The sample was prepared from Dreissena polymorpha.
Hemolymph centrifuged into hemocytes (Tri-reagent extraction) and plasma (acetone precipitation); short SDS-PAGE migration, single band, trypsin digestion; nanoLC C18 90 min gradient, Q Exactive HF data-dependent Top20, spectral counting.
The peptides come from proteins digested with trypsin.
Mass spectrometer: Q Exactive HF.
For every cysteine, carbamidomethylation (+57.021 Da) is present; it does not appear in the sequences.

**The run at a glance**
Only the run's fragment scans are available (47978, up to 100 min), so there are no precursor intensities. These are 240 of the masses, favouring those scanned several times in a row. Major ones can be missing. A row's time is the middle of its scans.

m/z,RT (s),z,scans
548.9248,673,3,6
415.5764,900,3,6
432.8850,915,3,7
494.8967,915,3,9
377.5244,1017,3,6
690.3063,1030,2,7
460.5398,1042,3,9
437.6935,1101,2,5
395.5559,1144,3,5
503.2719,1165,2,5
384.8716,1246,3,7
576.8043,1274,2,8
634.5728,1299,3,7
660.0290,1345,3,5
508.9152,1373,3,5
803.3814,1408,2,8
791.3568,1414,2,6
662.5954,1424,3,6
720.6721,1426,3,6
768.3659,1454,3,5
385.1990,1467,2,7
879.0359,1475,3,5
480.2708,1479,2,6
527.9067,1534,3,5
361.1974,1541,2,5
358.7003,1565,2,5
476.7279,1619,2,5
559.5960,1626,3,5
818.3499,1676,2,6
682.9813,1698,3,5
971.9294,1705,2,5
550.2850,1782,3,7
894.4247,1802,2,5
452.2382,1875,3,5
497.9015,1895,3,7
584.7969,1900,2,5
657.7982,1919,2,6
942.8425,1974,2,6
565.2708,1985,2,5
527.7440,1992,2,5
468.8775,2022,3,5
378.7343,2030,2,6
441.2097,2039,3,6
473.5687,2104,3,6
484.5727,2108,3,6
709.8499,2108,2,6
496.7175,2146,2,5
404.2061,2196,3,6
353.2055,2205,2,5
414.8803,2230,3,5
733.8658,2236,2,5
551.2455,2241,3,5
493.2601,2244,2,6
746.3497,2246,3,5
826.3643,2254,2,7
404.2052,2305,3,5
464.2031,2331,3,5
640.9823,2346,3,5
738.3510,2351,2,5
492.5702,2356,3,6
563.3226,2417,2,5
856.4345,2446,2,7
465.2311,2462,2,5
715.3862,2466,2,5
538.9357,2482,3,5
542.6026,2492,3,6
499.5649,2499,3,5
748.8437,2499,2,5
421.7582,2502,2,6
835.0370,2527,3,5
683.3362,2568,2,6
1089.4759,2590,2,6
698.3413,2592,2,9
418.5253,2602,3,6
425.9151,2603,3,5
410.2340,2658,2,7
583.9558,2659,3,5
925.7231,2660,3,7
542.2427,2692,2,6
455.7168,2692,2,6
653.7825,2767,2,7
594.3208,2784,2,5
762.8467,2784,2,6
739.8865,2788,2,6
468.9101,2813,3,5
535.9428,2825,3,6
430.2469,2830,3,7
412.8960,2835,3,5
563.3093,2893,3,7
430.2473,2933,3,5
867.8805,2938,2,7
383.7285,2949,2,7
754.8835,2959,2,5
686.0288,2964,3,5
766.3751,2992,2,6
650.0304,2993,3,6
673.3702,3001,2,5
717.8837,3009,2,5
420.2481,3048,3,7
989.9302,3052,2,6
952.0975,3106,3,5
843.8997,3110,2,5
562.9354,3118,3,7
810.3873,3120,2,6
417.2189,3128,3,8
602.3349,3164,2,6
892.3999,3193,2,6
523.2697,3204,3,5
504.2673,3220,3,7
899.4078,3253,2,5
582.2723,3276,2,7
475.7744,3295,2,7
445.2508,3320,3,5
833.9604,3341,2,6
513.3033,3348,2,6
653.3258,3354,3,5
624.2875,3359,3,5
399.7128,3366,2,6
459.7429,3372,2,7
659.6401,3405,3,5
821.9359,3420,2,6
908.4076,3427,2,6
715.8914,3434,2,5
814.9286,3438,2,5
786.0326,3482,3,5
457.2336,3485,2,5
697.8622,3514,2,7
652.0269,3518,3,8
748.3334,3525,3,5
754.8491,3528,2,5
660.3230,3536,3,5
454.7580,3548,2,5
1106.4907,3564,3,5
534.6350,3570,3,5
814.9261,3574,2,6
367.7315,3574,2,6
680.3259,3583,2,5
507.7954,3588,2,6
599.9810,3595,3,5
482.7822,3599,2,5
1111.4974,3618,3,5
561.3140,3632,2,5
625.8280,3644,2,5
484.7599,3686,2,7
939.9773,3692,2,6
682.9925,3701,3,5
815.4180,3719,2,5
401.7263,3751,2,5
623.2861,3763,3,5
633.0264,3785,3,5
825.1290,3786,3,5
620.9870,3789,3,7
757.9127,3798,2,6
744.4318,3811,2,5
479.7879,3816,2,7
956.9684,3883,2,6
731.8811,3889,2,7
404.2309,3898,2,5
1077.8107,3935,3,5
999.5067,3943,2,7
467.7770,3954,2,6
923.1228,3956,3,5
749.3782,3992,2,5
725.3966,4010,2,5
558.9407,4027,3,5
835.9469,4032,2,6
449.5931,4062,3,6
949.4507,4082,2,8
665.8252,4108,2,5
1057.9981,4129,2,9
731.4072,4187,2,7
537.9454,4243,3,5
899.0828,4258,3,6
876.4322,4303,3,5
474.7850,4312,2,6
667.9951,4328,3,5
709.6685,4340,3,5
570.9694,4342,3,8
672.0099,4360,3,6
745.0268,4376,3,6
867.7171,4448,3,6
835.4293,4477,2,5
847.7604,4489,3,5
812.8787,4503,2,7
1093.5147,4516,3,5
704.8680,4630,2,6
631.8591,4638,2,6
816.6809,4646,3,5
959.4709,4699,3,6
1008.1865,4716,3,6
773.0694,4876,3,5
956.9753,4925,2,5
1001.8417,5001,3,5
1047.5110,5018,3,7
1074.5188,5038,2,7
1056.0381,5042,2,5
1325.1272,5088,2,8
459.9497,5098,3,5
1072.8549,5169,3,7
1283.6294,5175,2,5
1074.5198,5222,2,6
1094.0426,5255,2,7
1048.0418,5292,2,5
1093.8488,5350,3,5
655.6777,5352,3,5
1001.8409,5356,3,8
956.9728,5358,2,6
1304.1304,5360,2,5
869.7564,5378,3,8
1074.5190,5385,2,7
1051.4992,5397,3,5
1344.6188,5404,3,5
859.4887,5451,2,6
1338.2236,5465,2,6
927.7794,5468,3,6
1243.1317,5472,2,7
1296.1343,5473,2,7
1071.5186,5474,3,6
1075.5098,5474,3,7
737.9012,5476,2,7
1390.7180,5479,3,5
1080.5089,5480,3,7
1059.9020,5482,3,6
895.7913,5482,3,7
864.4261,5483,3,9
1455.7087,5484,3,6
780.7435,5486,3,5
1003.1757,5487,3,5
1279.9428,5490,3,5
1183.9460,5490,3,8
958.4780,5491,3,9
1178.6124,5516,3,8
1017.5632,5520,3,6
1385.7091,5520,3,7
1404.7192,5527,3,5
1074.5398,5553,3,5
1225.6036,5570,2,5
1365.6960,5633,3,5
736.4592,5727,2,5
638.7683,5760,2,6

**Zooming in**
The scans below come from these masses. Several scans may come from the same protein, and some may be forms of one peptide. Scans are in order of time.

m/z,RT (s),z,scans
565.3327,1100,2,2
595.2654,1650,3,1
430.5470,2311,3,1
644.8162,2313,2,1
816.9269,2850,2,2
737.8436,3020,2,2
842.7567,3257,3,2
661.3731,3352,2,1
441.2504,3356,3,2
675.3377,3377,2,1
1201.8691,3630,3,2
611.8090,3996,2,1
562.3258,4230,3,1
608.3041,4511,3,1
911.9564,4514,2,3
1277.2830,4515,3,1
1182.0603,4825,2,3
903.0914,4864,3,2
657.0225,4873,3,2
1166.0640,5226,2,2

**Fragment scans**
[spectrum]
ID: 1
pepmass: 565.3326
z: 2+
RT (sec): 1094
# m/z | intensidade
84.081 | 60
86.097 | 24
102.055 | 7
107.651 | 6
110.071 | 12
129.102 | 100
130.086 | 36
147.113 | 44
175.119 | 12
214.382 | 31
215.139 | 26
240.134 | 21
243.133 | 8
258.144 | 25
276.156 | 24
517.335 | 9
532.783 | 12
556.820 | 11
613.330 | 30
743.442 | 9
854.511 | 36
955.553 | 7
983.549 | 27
Peak assignments: {"y1 +K": 147.113, "y2 +E": 276.156, "y4 +IK": 517.335, "b2 +EI": 243.133, "b5 +VRD": 613.330, "b7 +IK": 854.511, "b8 +E": 983.549, "y1-H2O": 129.102, "y1-NH3": 130.086, "y2-H2O": 258.144, "a1": 102.055, "a2": 215.139, "a8": 955.553, "prec-NH3^2": 556.820, "imm. K-NH3": 84.081, "imm. L/I": 86.097}
Proposed peptides:
* EIVRDIKEK [75%]

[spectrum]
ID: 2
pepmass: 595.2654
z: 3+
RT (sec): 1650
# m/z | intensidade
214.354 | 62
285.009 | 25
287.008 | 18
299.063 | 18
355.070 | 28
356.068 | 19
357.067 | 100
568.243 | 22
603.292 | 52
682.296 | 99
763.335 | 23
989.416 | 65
Peak assignments: {"y6": 603.292, "y7 +C": 763.335, "y9 +PE": 989.416, "b5": 568.243, "b6 +N": 682.296}
Proposed peptides:
* HSQSQNLPECPGGMNK [90%]

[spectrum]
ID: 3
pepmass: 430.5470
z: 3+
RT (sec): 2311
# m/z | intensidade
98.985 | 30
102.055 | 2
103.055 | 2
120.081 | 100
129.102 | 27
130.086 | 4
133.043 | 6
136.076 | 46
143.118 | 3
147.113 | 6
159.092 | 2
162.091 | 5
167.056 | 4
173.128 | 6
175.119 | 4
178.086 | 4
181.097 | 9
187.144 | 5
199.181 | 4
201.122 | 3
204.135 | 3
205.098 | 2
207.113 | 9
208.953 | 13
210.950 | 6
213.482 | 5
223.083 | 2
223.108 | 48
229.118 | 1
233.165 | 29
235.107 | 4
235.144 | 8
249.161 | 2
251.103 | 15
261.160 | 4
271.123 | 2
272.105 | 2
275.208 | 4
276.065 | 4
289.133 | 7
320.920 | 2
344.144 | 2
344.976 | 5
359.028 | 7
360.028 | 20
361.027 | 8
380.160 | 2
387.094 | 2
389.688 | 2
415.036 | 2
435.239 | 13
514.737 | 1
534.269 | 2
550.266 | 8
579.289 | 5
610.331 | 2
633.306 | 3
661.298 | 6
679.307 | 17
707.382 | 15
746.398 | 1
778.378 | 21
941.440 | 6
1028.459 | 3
Peak assignments: {"y1 +K": 147.113, "y2 +K": 275.208, "y3 +C": 435.239, "y4 +D": 550.266, "y5 +E": 679.307, "y6 +V": 778.378, "y6^2": 389.688, "y7 +Y": 941.440, "y8^2 +S": 514.737, "b2 +LF": 261.160, "b5 +SYV": 610.331, "y1-H2O": 129.102, "y1-NH3": 130.086, "y5-H2O": 661.298, "a2": 233.165, "internal VE-CO": 201.122, "internal FS-CO": 207.113, "internal SY-CO": 223.108, "internal VE": 229.118, "internal FS": 235.107, "internal SY": 251.103, "internal DC": 276.065, "internal CK": 289.133, "internal VED": 344.144, "imm. E": 102.055, "imm. F": 120.081, "imm. C(cam)": 133.043, "imm. Y": 136.076}
Proposed peptides:
* LFSYVEDCKK isolated at M+1 [99%]

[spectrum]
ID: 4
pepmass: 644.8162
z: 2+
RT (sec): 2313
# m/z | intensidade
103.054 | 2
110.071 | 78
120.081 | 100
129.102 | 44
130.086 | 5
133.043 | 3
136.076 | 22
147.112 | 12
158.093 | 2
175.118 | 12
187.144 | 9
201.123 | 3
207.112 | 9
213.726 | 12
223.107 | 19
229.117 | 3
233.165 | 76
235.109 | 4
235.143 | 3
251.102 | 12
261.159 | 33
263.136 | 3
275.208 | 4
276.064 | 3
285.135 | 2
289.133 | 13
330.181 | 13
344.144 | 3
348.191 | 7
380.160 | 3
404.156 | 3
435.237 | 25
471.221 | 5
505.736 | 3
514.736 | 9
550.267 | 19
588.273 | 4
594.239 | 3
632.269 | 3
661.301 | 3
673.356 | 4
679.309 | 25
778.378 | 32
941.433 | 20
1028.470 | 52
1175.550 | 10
Peak assignments: {"y1 +K": 147.112, "y2 +K": 275.208, "y3 +C": 435.237, "y4 +D": 550.267, "y5 +E": 679.309, "y6 +V": 778.378, "y7 +Y": 941.433, "y7^2": 471.221, "y8 +S": 1028.470, "y8^2": 514.736, "y9 +F": 1175.550, "y9^2": 588.273, "b2 +LF": 261.159, "b3 +S": 348.191, "y1-H2O": 129.102, "y1-NH3": 130.086, "y5-H2O": 661.301, "y8-H2O^2": 505.736, "b3-H2O": 330.181, "a2": 233.165, "internal VE-CO": 201.123, "internal FS-CO": 207.112, "internal SY-CO": 223.107, "internal VE": 229.117, "internal FS": 235.109, "internal YV-CO": 235.143, "internal SY": 251.102, "internal YV": 263.136, "internal DC": 276.064, "internal CK": 289.133, "internal VED": 344.144, "internal DCK": 404.156, "imm. F": 120.081, "imm. C(cam)": 133.043, "imm. Y": 136.076}
Proposed peptides:
* LFSYVEDCKK [99%]

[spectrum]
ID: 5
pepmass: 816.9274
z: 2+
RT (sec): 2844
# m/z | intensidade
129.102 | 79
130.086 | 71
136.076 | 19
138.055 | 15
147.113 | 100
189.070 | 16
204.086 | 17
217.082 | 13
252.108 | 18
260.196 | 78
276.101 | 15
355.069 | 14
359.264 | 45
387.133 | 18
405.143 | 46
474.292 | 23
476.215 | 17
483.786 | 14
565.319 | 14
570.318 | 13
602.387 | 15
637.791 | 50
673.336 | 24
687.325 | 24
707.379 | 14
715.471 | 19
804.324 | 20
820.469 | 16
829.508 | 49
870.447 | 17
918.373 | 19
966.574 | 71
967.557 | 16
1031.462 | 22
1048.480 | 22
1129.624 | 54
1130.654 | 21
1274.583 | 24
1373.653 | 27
Peak assignments: {"y1 +K": 147.113, "y2 +I": 260.196, "y3 +V": 359.264, "y4 +D": 474.292, "y5 +K": 602.387, "y6 +L": 715.471, "y7 +N": 829.508, "y8 +H": 966.574, "y8^2": 483.786, "y9 +Y": 1129.624, "y9^2": 565.319, "b2 +MG": 189.070, "b3 +S": 276.101, "b4 +E": 405.143, "b7 +VYH": 804.324, "b8 +N": 918.373, "b9 +L": 1031.462, "b11 +KD": 1274.583, "b11^2": 637.791, "b12 +V": 1373.653, "b12^2": 687.325, "y1-H2O": 129.102, "y1-NH3": 130.086, "b4-H2O": 387.133, "internal SE": 217.082, "internal HN": 252.108, "imm. Y": 136.076}
Proposed peptides:
* MGSEVYHNLKDVIK [99%]

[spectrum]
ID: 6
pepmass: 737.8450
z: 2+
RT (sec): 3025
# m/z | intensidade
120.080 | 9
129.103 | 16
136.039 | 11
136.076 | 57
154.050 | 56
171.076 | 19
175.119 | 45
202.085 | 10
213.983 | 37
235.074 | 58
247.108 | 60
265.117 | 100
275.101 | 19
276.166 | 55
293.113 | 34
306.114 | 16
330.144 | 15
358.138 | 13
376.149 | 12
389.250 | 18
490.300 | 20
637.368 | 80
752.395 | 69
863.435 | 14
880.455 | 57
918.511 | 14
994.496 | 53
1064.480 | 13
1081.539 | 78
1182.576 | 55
Peak assignments: {"y1 +R": 175.119, "y2 +T": 276.166, "y3 +L": 389.250, "y4 +T": 490.300, "y5 +F": 637.368, "y6 +D": 752.395, "y7 +Q": 880.455, "y8 +N": 994.496, "y9 +S": 1081.539, "y10 +T": 1182.576, "b2 +EY": 293.113, "y7-NH3": 863.435, "b2-H2O": 275.101, "b3-H2O": 376.149, "a2": 265.117, "internal SN": 202.085, "internal SNQ": 330.144, "internal NQD": 358.138, "imm. F": 120.080, "imm. Y": 136.076}
Proposed peptides:
* EYTSNQDFTLTR [99%]

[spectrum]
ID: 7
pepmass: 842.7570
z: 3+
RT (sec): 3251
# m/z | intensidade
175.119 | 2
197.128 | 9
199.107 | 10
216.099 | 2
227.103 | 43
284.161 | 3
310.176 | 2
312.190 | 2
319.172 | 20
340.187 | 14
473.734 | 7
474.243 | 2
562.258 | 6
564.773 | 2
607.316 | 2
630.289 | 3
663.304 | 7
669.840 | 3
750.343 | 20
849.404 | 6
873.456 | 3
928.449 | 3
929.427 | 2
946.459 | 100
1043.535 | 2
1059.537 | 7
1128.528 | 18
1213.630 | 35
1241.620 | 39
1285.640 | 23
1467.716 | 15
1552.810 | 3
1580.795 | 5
Peak assignments: {"y1 +R": 175.119, "y3 +SG": 319.172, "y6 +GAD": 562.258, "y7 +T": 663.304, "y8 +S": 750.343, "y9 +V": 849.404, "y10 +P": 946.459, "y10^2": 473.734, "y11 +I": 1059.537, "y13 +PE": 1285.640, "b3 +AGS": 216.099, "b8": 630.289, "b14": 1128.528, "b14^2": 564.773, "b15 +L": 1241.620, "b16^2 +P": 669.840, "b17 +E": 1467.716, "b18 +I": 1580.795, "y10-H2O": 928.449, "y10-NH3": 929.427, "a15": 1213.630, "a18": 1552.810, "internal PV": 197.128, "internal PE-CO": 199.107, "internal PE": 227.103, "internal PVS": 284.161, "internal LPE": 340.187}
Proposed peptides:
* AGSGSGGRPVSTGGLPEIPVSTGADSGR [90%]

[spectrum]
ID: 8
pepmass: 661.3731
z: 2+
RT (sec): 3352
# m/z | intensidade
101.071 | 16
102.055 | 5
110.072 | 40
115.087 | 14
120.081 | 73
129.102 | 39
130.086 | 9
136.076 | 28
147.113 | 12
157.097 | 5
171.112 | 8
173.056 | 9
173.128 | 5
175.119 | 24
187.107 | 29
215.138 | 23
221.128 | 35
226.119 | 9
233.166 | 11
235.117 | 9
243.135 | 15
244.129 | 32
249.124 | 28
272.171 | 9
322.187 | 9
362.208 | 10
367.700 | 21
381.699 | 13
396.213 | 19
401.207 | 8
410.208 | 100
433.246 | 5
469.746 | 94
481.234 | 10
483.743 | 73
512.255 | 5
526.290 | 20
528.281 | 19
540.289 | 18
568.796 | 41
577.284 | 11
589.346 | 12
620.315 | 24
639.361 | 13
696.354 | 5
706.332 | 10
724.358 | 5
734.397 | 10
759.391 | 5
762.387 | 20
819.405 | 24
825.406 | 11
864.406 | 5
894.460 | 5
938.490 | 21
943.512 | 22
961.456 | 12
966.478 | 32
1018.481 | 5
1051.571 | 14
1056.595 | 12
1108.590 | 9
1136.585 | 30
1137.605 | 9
Peak assignments: {"y1 +R": 175.119, "y6": 620.315, "b2 +TF": 249.124, "b3 +I": 362.208, "b4 +A": 433.246, "y7-NH3": 759.391, "y9-NH3": 943.512, "y10-NH3": 1056.595, "a2": 221.128, "imm. F": 120.081}
Proposed peptides:
* TFIAIRPSGFGR [90%]

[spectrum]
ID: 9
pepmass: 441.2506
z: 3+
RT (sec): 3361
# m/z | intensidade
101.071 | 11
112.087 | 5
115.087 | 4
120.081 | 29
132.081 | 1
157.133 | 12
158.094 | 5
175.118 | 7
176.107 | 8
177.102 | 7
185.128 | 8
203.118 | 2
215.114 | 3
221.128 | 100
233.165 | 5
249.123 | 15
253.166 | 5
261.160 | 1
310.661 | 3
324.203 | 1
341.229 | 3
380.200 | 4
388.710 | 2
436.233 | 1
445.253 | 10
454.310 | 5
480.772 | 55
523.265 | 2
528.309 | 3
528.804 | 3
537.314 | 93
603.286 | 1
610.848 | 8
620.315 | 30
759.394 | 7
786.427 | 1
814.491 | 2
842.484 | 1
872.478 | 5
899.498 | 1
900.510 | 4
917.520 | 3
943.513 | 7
The same neutral mass as scan 8, in a different charge state and at about the same time. Shared peaks include scan 8's b2, y1 and y6.
Peak assignments: {"y1 +R": 175.118, "y4 +GFG": 436.233, "y5 +S": 523.265, "y6 +P": 620.315, "y6^2": 310.661, "y7^2 +R": 388.710, "y8^2 +I": 445.253, "y9^2 +A": 480.772, "y10^2 +I": 537.314, "y11^2 +F": 610.848, "b2 +TF": 249.123, "y1-NH3": 158.094, "y2-NH3": 215.114, "y6-NH3": 603.286, "y7-NH3": 759.394, "y7-NH3^2": 380.200, "y8-NH3": 872.478, "y9-NH3": 943.513, "y10-NH3^2": 528.804, "a2": 221.128, "internal IA-CO": 157.133, "internal IA": 185.128, "internal FI-CO": 233.165, "internal FI": 261.160, "internal AIR": 341.229, "internal IAIR": 454.310, "imm. R-NH3": 112.087, "imm. F": 120.081}
Proposed peptides:
* TFIAIRPSGFGR [99%]

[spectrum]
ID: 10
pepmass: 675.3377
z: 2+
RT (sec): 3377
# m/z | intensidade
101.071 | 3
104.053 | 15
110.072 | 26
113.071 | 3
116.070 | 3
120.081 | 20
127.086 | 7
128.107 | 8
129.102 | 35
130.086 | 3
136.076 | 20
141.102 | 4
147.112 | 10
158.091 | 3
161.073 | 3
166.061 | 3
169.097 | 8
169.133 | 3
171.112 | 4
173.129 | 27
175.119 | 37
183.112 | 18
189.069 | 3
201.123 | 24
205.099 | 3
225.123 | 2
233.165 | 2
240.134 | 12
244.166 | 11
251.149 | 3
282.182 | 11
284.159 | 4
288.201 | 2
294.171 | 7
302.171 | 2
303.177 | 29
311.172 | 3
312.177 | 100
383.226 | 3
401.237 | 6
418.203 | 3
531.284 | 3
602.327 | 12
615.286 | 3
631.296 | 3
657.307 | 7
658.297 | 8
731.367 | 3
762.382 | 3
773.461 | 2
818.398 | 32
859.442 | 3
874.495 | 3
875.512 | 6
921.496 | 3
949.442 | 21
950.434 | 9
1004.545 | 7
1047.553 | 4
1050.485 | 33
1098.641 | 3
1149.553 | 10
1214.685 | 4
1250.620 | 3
Peak assignments: {"y1 +R": 175.119, "y3 +GA": 303.177, "y4 +D": 418.203, "y5 +L": 531.284, "y6 +A": 602.327, "y7 +E": 731.367, "y8 +S": 818.398, "y9 +M": 949.442, "y10 +T": 1050.485, "y11 +V": 1149.553, "b2 +VT": 201.123, "b4 +VT": 401.237, "y1-NH3": 158.091, "b2-H2O": 183.112, "b3-H2O": 282.182, "b4-H2O": 383.226, "a2": 173.129, "internal TVT-H2O": 284.159, "internal TVT": 302.171, "imm. M": 104.053}
Proposed peptides:
* VTVTMSEALDGAR [99%]

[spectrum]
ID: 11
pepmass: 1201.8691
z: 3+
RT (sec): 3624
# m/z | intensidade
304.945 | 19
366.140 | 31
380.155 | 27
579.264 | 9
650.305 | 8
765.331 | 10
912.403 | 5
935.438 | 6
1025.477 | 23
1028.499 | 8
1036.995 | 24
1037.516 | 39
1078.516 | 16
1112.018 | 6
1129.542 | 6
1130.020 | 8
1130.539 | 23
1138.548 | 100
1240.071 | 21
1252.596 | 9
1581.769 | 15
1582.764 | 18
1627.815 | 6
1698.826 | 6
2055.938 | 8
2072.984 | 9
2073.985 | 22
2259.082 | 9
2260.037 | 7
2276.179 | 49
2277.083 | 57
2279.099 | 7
Peak assignments: no ion series assigned
Proposed peptides: none found

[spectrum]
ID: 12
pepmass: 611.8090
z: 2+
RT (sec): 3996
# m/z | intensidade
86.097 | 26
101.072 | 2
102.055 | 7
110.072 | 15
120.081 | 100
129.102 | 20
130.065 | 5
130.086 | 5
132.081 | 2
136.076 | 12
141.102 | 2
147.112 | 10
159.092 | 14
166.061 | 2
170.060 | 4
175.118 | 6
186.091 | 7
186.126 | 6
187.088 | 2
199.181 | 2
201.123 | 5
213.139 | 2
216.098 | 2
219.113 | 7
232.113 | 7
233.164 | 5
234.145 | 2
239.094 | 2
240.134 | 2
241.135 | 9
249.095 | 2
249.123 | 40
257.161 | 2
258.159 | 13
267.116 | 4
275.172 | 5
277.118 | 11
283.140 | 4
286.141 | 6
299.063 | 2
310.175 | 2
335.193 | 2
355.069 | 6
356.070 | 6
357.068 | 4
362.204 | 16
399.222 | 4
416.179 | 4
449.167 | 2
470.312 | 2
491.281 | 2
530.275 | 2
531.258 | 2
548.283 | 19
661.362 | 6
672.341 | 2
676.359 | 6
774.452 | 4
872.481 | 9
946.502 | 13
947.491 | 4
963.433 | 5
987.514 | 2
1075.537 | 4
Peak assignments: {"y1 +K": 147.112, "y2 +Q": 275.172, "y3 +S": 362.204, "y4 +W": 548.283, "y5 +I": 661.362, "y6 +L": 774.452, "y8 +GD": 946.502, "y9 +E": 1075.537, "b2 +FE": 277.118, "b4 +GD": 449.167, "y1-H2O": 129.102, "y1-NH3": 130.086, "y2-H2O": 257.161, "y4-H2O": 530.275, "y4-NH3": 531.258, "a2": 249.123, "internal SQ": 216.098, "internal GDL": 286.141, "internal GDLI": 399.222, "imm. L/I": 86.097, "imm. Q": 101.072, "imm. E": 102.055, "imm. F": 120.081, "imm. W": 159.092}
Proposed peptides:
* FEGDLIWSQK [99%]

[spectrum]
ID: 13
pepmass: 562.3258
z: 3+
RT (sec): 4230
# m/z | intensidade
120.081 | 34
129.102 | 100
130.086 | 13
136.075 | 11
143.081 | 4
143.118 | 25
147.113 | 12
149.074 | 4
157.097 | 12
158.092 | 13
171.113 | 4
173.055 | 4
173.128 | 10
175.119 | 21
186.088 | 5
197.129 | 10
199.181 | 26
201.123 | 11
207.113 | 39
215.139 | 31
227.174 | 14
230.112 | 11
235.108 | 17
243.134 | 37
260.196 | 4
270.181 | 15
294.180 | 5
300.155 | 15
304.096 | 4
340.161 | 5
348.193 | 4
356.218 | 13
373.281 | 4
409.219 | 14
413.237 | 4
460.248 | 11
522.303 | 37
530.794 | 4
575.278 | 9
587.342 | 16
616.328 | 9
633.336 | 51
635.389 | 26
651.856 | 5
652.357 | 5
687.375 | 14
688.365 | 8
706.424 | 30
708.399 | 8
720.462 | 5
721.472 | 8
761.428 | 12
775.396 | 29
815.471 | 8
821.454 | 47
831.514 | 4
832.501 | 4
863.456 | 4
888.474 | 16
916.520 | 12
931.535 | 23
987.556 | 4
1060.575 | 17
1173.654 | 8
Peak assignments: {"y1 +R": 175.119, "y6": 687.375, "y7 +K": 815.471, "y8 +T": 916.520, "y9 +A": 987.556, "b2 +AV": 171.113, "y1-NH3": 158.092, "a2": 143.118}
Proposed peptides:
* AVNALDLATKAEAQLR isolated at M+1 [70%]

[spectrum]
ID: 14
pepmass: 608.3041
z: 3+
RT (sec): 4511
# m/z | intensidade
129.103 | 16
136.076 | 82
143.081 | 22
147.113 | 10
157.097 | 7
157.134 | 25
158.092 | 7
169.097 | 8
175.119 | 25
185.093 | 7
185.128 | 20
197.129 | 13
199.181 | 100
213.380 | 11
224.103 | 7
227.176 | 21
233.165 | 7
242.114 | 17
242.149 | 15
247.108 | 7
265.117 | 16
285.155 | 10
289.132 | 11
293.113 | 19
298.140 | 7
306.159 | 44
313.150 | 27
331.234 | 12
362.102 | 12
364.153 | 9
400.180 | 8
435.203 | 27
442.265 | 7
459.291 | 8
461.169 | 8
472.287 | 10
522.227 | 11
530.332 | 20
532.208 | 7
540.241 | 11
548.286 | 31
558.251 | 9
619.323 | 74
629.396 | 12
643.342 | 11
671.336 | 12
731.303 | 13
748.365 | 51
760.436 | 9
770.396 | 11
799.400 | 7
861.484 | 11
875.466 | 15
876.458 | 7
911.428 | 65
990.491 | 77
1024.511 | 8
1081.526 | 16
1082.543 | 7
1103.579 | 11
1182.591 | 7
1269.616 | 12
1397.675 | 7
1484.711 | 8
Peak assignments: {"y1 +R": 175.119, "y2 +M": 306.159, "y3 +E": 435.203, "y4 +L": 548.286, "y5 +A": 619.323, "y6 +E": 748.365, "y7 +Y": 911.428, "y8 +I": 1024.511, "y9 +G": 1081.526, "y10 +T": 1182.591, "y11 +S": 1269.616, "y13 +GA": 1397.675, "y14 +S": 1484.711, "b2 +AA": 143.081, "b3 +V": 242.149, "b10": 799.400, "y1-NH3": 158.092, "y2-NH3": 289.132, "internal PS-CO": 157.097, "internal AL-CO": 157.134, "internal PS": 185.093, "internal AL": 185.128, "internal VP": 197.129, "internal PSG-H2O": 224.103, "internal PSG": 242.114, "internal YE-CO": 265.117, "internal YE": 293.113, "internal PSGA": 313.150, "internal YEA": 364.153, "internal PSGAS": 400.180, "imm. Y": 136.076}
Proposed peptides:
* AAVPSGASTGIYEALEMR [99%]

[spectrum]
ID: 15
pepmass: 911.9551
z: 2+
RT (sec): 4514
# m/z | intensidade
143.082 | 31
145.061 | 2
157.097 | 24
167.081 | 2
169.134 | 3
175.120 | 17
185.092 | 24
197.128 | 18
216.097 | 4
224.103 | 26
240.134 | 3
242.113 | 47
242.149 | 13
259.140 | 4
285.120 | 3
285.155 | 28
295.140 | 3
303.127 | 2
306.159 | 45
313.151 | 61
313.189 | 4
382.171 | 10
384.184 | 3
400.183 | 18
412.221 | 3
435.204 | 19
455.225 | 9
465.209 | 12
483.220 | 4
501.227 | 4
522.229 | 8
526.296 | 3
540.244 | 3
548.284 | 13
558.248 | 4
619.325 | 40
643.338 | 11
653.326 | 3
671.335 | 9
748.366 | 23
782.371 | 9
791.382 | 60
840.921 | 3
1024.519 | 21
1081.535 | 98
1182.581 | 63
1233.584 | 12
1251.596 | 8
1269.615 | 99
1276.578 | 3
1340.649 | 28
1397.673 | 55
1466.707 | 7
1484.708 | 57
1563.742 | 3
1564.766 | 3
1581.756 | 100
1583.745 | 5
The same neutral mass as scan 14, at another charge and at about the same time. The peaks in common include that scan's y5, y6, y8, y9, y10, y11, y13 and y14.
Peak assignments: {"y1 +R": 175.120, "y2 +M": 306.159, "y3 +E": 435.204, "y4 +L": 548.284, "y5 +A": 619.325, "y6 +E": 748.366, "y8 +IY": 1024.519, "y9 +G": 1081.535, "y10 +T": 1182.581, "y11 +S": 1269.615, "y12 +A": 1340.649, "y13 +G": 1397.673, "y14 +S": 1484.708, "y15 +P": 1581.756, "y15^2": 791.382, "y16^2 +V": 840.921, "b2 +AA": 143.082, "b3 +V": 242.149, "y11-H2O": 1251.596, "y14-H2O": 1466.707, "y15-H2O": 1563.742, "y15-H2O^2": 782.371, "internal SG": 145.061, "internal PS-CO": 157.097, "internal PS-H2O": 167.081, "internal VP-CO": 169.134, "internal PS": 185.092, "internal VP": 197.128, "internal SGA": 216.097, "internal PSG-H2O": 224.103, "internal PSG": 242.113, "internal PSGA": 313.151, "internal PSGAS": 400.183, "internal PSGAST": 501.227}
Proposed peptides:
* AAVPSGASTGIYEALEMR [99%]

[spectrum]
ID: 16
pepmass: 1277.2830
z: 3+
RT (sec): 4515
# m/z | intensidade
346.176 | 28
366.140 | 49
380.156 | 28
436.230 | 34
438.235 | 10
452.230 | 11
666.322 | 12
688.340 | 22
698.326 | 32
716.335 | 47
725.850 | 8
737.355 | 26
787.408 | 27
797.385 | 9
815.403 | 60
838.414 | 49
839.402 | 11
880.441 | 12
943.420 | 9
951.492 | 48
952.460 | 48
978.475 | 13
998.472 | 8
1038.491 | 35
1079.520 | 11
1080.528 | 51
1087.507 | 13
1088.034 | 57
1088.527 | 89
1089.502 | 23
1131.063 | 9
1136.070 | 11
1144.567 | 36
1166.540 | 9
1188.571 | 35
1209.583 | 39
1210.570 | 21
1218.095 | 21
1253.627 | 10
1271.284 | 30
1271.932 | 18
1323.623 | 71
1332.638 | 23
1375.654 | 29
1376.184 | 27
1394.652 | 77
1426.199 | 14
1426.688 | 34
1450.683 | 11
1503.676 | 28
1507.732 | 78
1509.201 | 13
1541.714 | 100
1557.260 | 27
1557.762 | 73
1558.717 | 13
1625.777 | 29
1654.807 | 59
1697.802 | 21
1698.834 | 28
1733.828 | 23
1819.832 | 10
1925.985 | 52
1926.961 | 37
Peak assignments: {"y4": 436.230, "y6 +TE": 666.322, "y7 +A": 737.355, "y8 +T": 838.414, "y9 +L": 951.492, "y10 +E": 1080.528, "y11 +E": 1209.583, "y12 +N": 1323.623, "y13 +A": 1394.652, "y14 +F": 1541.714, "y15 +I": 1654.807, "y18 +TAV": 1925.985, "y27^2": 1375.654, "y28^2 +T": 1426.199, "y29^2 +Y": 1507.732, "y30^2 +V": 1557.260, "y31^2 +H": 1625.777, "y33^2 +GS": 1697.802, "b7": 716.335, "b8 +V": 815.403, "b9 +Y": 978.475, "b10 +T": 1079.520, "b11 +S": 1166.540, "b14 +GAR": 1450.683, "b14^2": 725.850, "b19^2": 952.460, "b21^2 +TA": 1038.491, "b22^2 +V": 1088.034, "b23^2 +I": 1144.567, "b24^2 +F": 1218.095, "b25^2 +A": 1253.627, "y21-NH3^2": 1089.502, "b3-H2O": 346.176, "b7-H2O": 698.326, "b8-H2O": 797.385, "b23-NH3^2": 1136.070, "a7": 688.340, "a8": 787.408, "prec-NH3^3": 1271.284, "b22^2 isotope": 1088.527, "y30^2 isotope": 1557.762}
Proposed peptides:
* YSIAGSHVYTSGARPSGPDTAVIFANEELTATEFGGR isolated at M+1 [90%]

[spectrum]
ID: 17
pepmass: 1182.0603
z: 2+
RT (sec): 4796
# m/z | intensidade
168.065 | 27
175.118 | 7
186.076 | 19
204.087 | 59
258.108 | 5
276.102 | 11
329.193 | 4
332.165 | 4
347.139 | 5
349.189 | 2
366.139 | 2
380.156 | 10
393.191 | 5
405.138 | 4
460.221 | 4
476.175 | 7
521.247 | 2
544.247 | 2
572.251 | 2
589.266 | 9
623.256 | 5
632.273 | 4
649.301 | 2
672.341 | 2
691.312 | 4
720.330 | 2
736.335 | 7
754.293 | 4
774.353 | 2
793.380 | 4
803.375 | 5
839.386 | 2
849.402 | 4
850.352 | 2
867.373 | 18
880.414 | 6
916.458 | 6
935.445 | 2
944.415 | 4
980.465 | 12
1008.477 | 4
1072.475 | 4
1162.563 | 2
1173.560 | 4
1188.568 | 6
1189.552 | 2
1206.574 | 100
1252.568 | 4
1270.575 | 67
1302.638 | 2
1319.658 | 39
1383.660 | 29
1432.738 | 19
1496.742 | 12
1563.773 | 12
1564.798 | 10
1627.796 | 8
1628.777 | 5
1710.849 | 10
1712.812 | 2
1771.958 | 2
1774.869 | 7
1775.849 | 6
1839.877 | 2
Peak assignments: {"y1 +R": 175.118, "y3 +AM(+15.99)": 393.191, "y8": 944.415, "y10 +GA": 1072.475, "y12 +PT": 1270.575, "y13 +L": 1383.660, "y14 +I": 1496.742, "y15 +M": 1627.796, "y16 +F": 1774.869, "b3 +LAM(+15.99)": 332.165, "b4 +Q": 460.221, "b5 +E": 589.266, "b6 +F": 736.335, "b7 +M": 867.373, "b8 +I": 980.465, "y3-CH4SO": 329.193, "y7-CH4SO": 793.380, "y8-CH4SO": 880.414, "y10-CH4SO": 1008.477, "y12-CH4SO": 1206.574, "y12-H2O": 1252.568, "y13-CH4SO": 1319.658, "y14-CH4SO": 1432.738, "y16-CH4SO": 1710.849, "b7-CH4SO": 803.375, "b7-NH3": 850.352, "b8-CH4SO": 916.458, "a7": 839.386, "internal AM(+15.99)Q": 347.139, "internal EFMI": 521.247}
Proposed peptides:
* LAM(+15.99)QEFMILPTGASSFTEAM(+15.99)R [99%]

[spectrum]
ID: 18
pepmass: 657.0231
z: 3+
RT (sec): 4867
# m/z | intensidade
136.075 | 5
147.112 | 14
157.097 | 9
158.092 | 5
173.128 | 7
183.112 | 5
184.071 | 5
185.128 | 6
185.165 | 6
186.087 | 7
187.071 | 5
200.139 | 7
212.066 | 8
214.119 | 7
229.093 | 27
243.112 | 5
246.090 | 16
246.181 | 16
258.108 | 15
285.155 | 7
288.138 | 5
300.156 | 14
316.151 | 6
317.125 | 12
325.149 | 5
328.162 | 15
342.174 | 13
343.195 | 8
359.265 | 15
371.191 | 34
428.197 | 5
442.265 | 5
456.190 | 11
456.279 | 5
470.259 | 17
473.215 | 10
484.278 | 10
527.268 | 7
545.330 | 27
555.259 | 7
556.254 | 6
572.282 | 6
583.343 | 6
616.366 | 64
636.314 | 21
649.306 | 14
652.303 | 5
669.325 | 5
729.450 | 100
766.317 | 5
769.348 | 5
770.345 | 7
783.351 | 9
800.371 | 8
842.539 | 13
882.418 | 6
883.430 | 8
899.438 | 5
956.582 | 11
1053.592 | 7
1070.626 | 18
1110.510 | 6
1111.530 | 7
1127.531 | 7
Peak assignments: {"y1 +K": 147.112, "y2 +V": 246.181, "y3 +L": 359.265, "y5 +GE": 545.330, "y6 +A": 616.366, "y7 +I": 729.450, "y8 +I": 842.539, "y9 +N": 956.582, "y10 +N": 1070.626, "b2 +GV": 157.097, "b3 +M": 288.138, "b5 +NA": 473.215, "b6 +V": 572.282, "b8 +NN": 800.371, "b9 +V": 899.438, "b11 +NN": 1127.531, "y10-NH3": 1053.592, "b5-NH3": 456.190, "b6-NH3": 555.259, "b8-NH3": 783.351, "b9-NH3": 882.418, "b11-NH3": 1110.510, "internal NA-CO": 158.092, "internal IA": 185.128, "internal NA": 186.087, "internal GE": 187.071, "internal VN": 214.119, "internal NN": 229.093, "internal MN": 246.090, "internal AGE": 258.108, "internal NAV": 285.155, "internal GEL": 300.156, "internal VNN": 328.162, "internal IAGE": 371.191}
Proposed peptides:
* GVMNAVNNVNNIIAGELVK [99%]

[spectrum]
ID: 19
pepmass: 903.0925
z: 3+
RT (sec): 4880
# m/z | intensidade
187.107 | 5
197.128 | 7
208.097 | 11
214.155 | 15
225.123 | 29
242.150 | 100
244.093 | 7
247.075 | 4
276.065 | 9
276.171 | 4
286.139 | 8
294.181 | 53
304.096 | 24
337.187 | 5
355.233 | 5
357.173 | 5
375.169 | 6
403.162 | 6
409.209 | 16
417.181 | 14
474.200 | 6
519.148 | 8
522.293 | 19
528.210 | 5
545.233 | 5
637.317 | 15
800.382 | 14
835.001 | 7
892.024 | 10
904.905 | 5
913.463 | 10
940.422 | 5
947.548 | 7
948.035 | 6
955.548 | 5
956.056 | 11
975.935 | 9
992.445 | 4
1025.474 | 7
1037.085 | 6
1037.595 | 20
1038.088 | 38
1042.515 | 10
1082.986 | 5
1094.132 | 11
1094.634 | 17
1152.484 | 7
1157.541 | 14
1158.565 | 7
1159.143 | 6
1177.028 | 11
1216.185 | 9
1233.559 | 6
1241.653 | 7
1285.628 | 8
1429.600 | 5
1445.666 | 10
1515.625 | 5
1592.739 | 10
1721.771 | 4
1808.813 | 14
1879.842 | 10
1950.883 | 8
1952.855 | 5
Peak assignments: {"y2 +FK": 294.181, "y3 +D": 409.209, "y4 +L": 522.293, "y5 +D": 637.317, "y6 +Y": 800.382, "y7 +L": 913.463, "y8 +E": 1042.515, "y9 +D": 1157.541, "y10 +K": 1285.628, "y11 +C": 1445.666, "y12 +F": 1592.739, "y13 +E": 1721.771, "y14 +S": 1808.813, "y14^2": 904.905, "y15 +A": 1879.842, "y15^2": 940.422, "y16 +A": 1950.883, "y16^2": 975.935, "y17^2 +V": 1025.474, "y18^2 +D": 1082.986, "y20^2 +GM": 1177.028, "y21^2 +I": 1233.559, "b2 +IQ": 242.150, "b3 +I": 355.233, "y2-H2O": 276.171, "b2-NH3": 225.123, "a2": 214.155, "internal MD": 247.075, "internal DVA": 286.139, "internal GMD": 304.096, "internal GMDV": 403.162, "internal IGMD": 417.181}
Proposed peptides:
* IQIGMDVAASEFCKDELYDLDFK [99%]

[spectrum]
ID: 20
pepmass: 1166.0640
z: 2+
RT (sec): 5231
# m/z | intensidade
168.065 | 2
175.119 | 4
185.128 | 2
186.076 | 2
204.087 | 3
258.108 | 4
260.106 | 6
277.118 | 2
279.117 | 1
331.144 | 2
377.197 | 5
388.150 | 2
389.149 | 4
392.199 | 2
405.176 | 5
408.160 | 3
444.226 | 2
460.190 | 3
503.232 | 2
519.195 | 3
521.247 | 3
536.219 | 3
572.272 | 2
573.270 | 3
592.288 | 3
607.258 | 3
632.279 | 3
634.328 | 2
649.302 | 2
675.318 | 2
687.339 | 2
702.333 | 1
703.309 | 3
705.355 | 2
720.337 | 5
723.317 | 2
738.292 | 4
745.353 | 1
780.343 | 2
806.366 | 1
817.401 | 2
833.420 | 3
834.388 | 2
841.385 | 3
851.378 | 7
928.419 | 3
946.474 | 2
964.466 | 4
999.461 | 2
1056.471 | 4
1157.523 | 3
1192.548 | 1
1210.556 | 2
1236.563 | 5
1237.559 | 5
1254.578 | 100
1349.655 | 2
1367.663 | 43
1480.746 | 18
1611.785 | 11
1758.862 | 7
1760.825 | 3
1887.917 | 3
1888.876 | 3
Peak assignments: {"y1 +R": 175.119, "y3 +AM": 377.197, "y7": 841.385, "y8 +S": 928.419, "y9 +A": 999.461, "y10 +G": 1056.471, "y11 +T": 1157.523, "y12 +P": 1254.578, "y13 +L": 1367.663, "y14 +I": 1480.746, "y15 +M": 1611.785, "y16 +F": 1758.862, "b2 +LA": 185.128, "b4 +MQ": 444.226, "b5 +E": 573.270, "b6 +F": 720.337, "b7 +M": 851.378, "b8 +I": 964.466, "y12-H2O": 1236.563, "y12-NH3": 1237.559, "y13-H2O": 1349.655, "b6-H2O": 702.333, "b6-NH3": 703.309, "internal QE": 258.108, "internal MQ": 260.106, "internal EF": 277.118, "internal FM": 279.117, "internal AMQ": 331.144, "internal MQE": 389.149, "internal FMI": 392.199, "internal QEF": 405.176, "internal EFM": 408.160, "internal EFMI": 521.247, "internal MQEF": 536.219}
Proposed peptides:
* LAMQEFMILPTGASSFTEAMR [99%]

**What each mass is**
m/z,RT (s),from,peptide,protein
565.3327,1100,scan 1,EIVRDIKEK (uncertain),"Actin (A0A9D4KZI6), if the peptide is right"
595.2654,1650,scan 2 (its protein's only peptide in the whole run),HSQSQNLPECPGGMNK,Collagen IV NC1 domain-containing protein (A0A9D4G366) (rests on one peptide)
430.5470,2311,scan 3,LFSYVEDCKK isolated at M+1,Uncharacterized protein (A0A9D4RH80)
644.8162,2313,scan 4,LFSYVEDCKK,Uncharacterized protein (A0A9D4RH80)
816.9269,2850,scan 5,MGSEVYHNLKDVIK,Enolase (A0A9D4IQG2)
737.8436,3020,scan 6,EYTSNQDFTLTR,Uncharacterized protein (A0A9D4RH80)
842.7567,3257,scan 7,AGSGSGGRPVSTGGLPEIPVSTGADSGR,Uncharacterized protein (A0A9D4RH80)
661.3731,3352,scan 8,TFIAIRPSGFGR,Uncharacterized protein (A0A9D4RH80)
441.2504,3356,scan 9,TFIAIRPSGFGR,Uncharacterized protein (A0A9D4RH80)
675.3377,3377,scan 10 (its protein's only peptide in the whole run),VTVTMSEALDGAR,Ig-like domain-containing protein (A0A9D4GHN1) (rests on one peptide)
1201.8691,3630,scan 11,unlabelled,-
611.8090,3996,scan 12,FEGDLIWSQK,Vitellinogen open beta-sheet domain-containing protein (A0A9D4CVN4)
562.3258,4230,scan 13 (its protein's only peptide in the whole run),AVNALDLATKAEAQLR isolated at M+1 (uncertain),"Laminin subunit beta-1 (A0A9D4RVI1), if the peptide is right (rests on one peptide)"
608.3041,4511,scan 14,AAVPSGASTGIYEALEMR,Enolase (A0A9D4IQG2)
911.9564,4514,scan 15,AAVPSGASTGIYEALEMR,Enolase (A0A9D4IQG2)
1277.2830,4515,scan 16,YSIAGSHVYTSGARPSGPDTAVIFANEELTATEFGGR isolated at M+1,Uncharacterized protein (A0A9D4RH80)
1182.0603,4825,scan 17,LAM(+15.99)QEFMILPTGASSFTEAM(+15.99)R,Enolase (A0A9D4IQG2)
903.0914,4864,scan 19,IQIGMDVAASEFCKDELYDLDFK,Enolase (A0A9D4IQG2)
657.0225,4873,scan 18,GVMNAVNNVNNIIAGELVK,Enolase (A0A9D4IQG2)
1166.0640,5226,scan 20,LAMQEFMILPTGASSFTEAMR,Enolase (A0A9D4IQG2)

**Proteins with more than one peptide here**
- Scans 3, 4, 6, 7, 8, 9 and 16: 5 peptides of Uncharacterized protein (DPMN_031324, A0A9D4RH80). These scans cover residues 2456-2467, 2618-2654, 2825-2864 and 3036-3045 of its 3067 residues.
- Scans 5, 14, 15, 17, 18, 19 and 20: 5 peptides of Enolase (DPMN_159151, A0A9D4IQG2). These scans cover residues 33-50, 61-79, 163-197 and 240-262 of its 436 residues.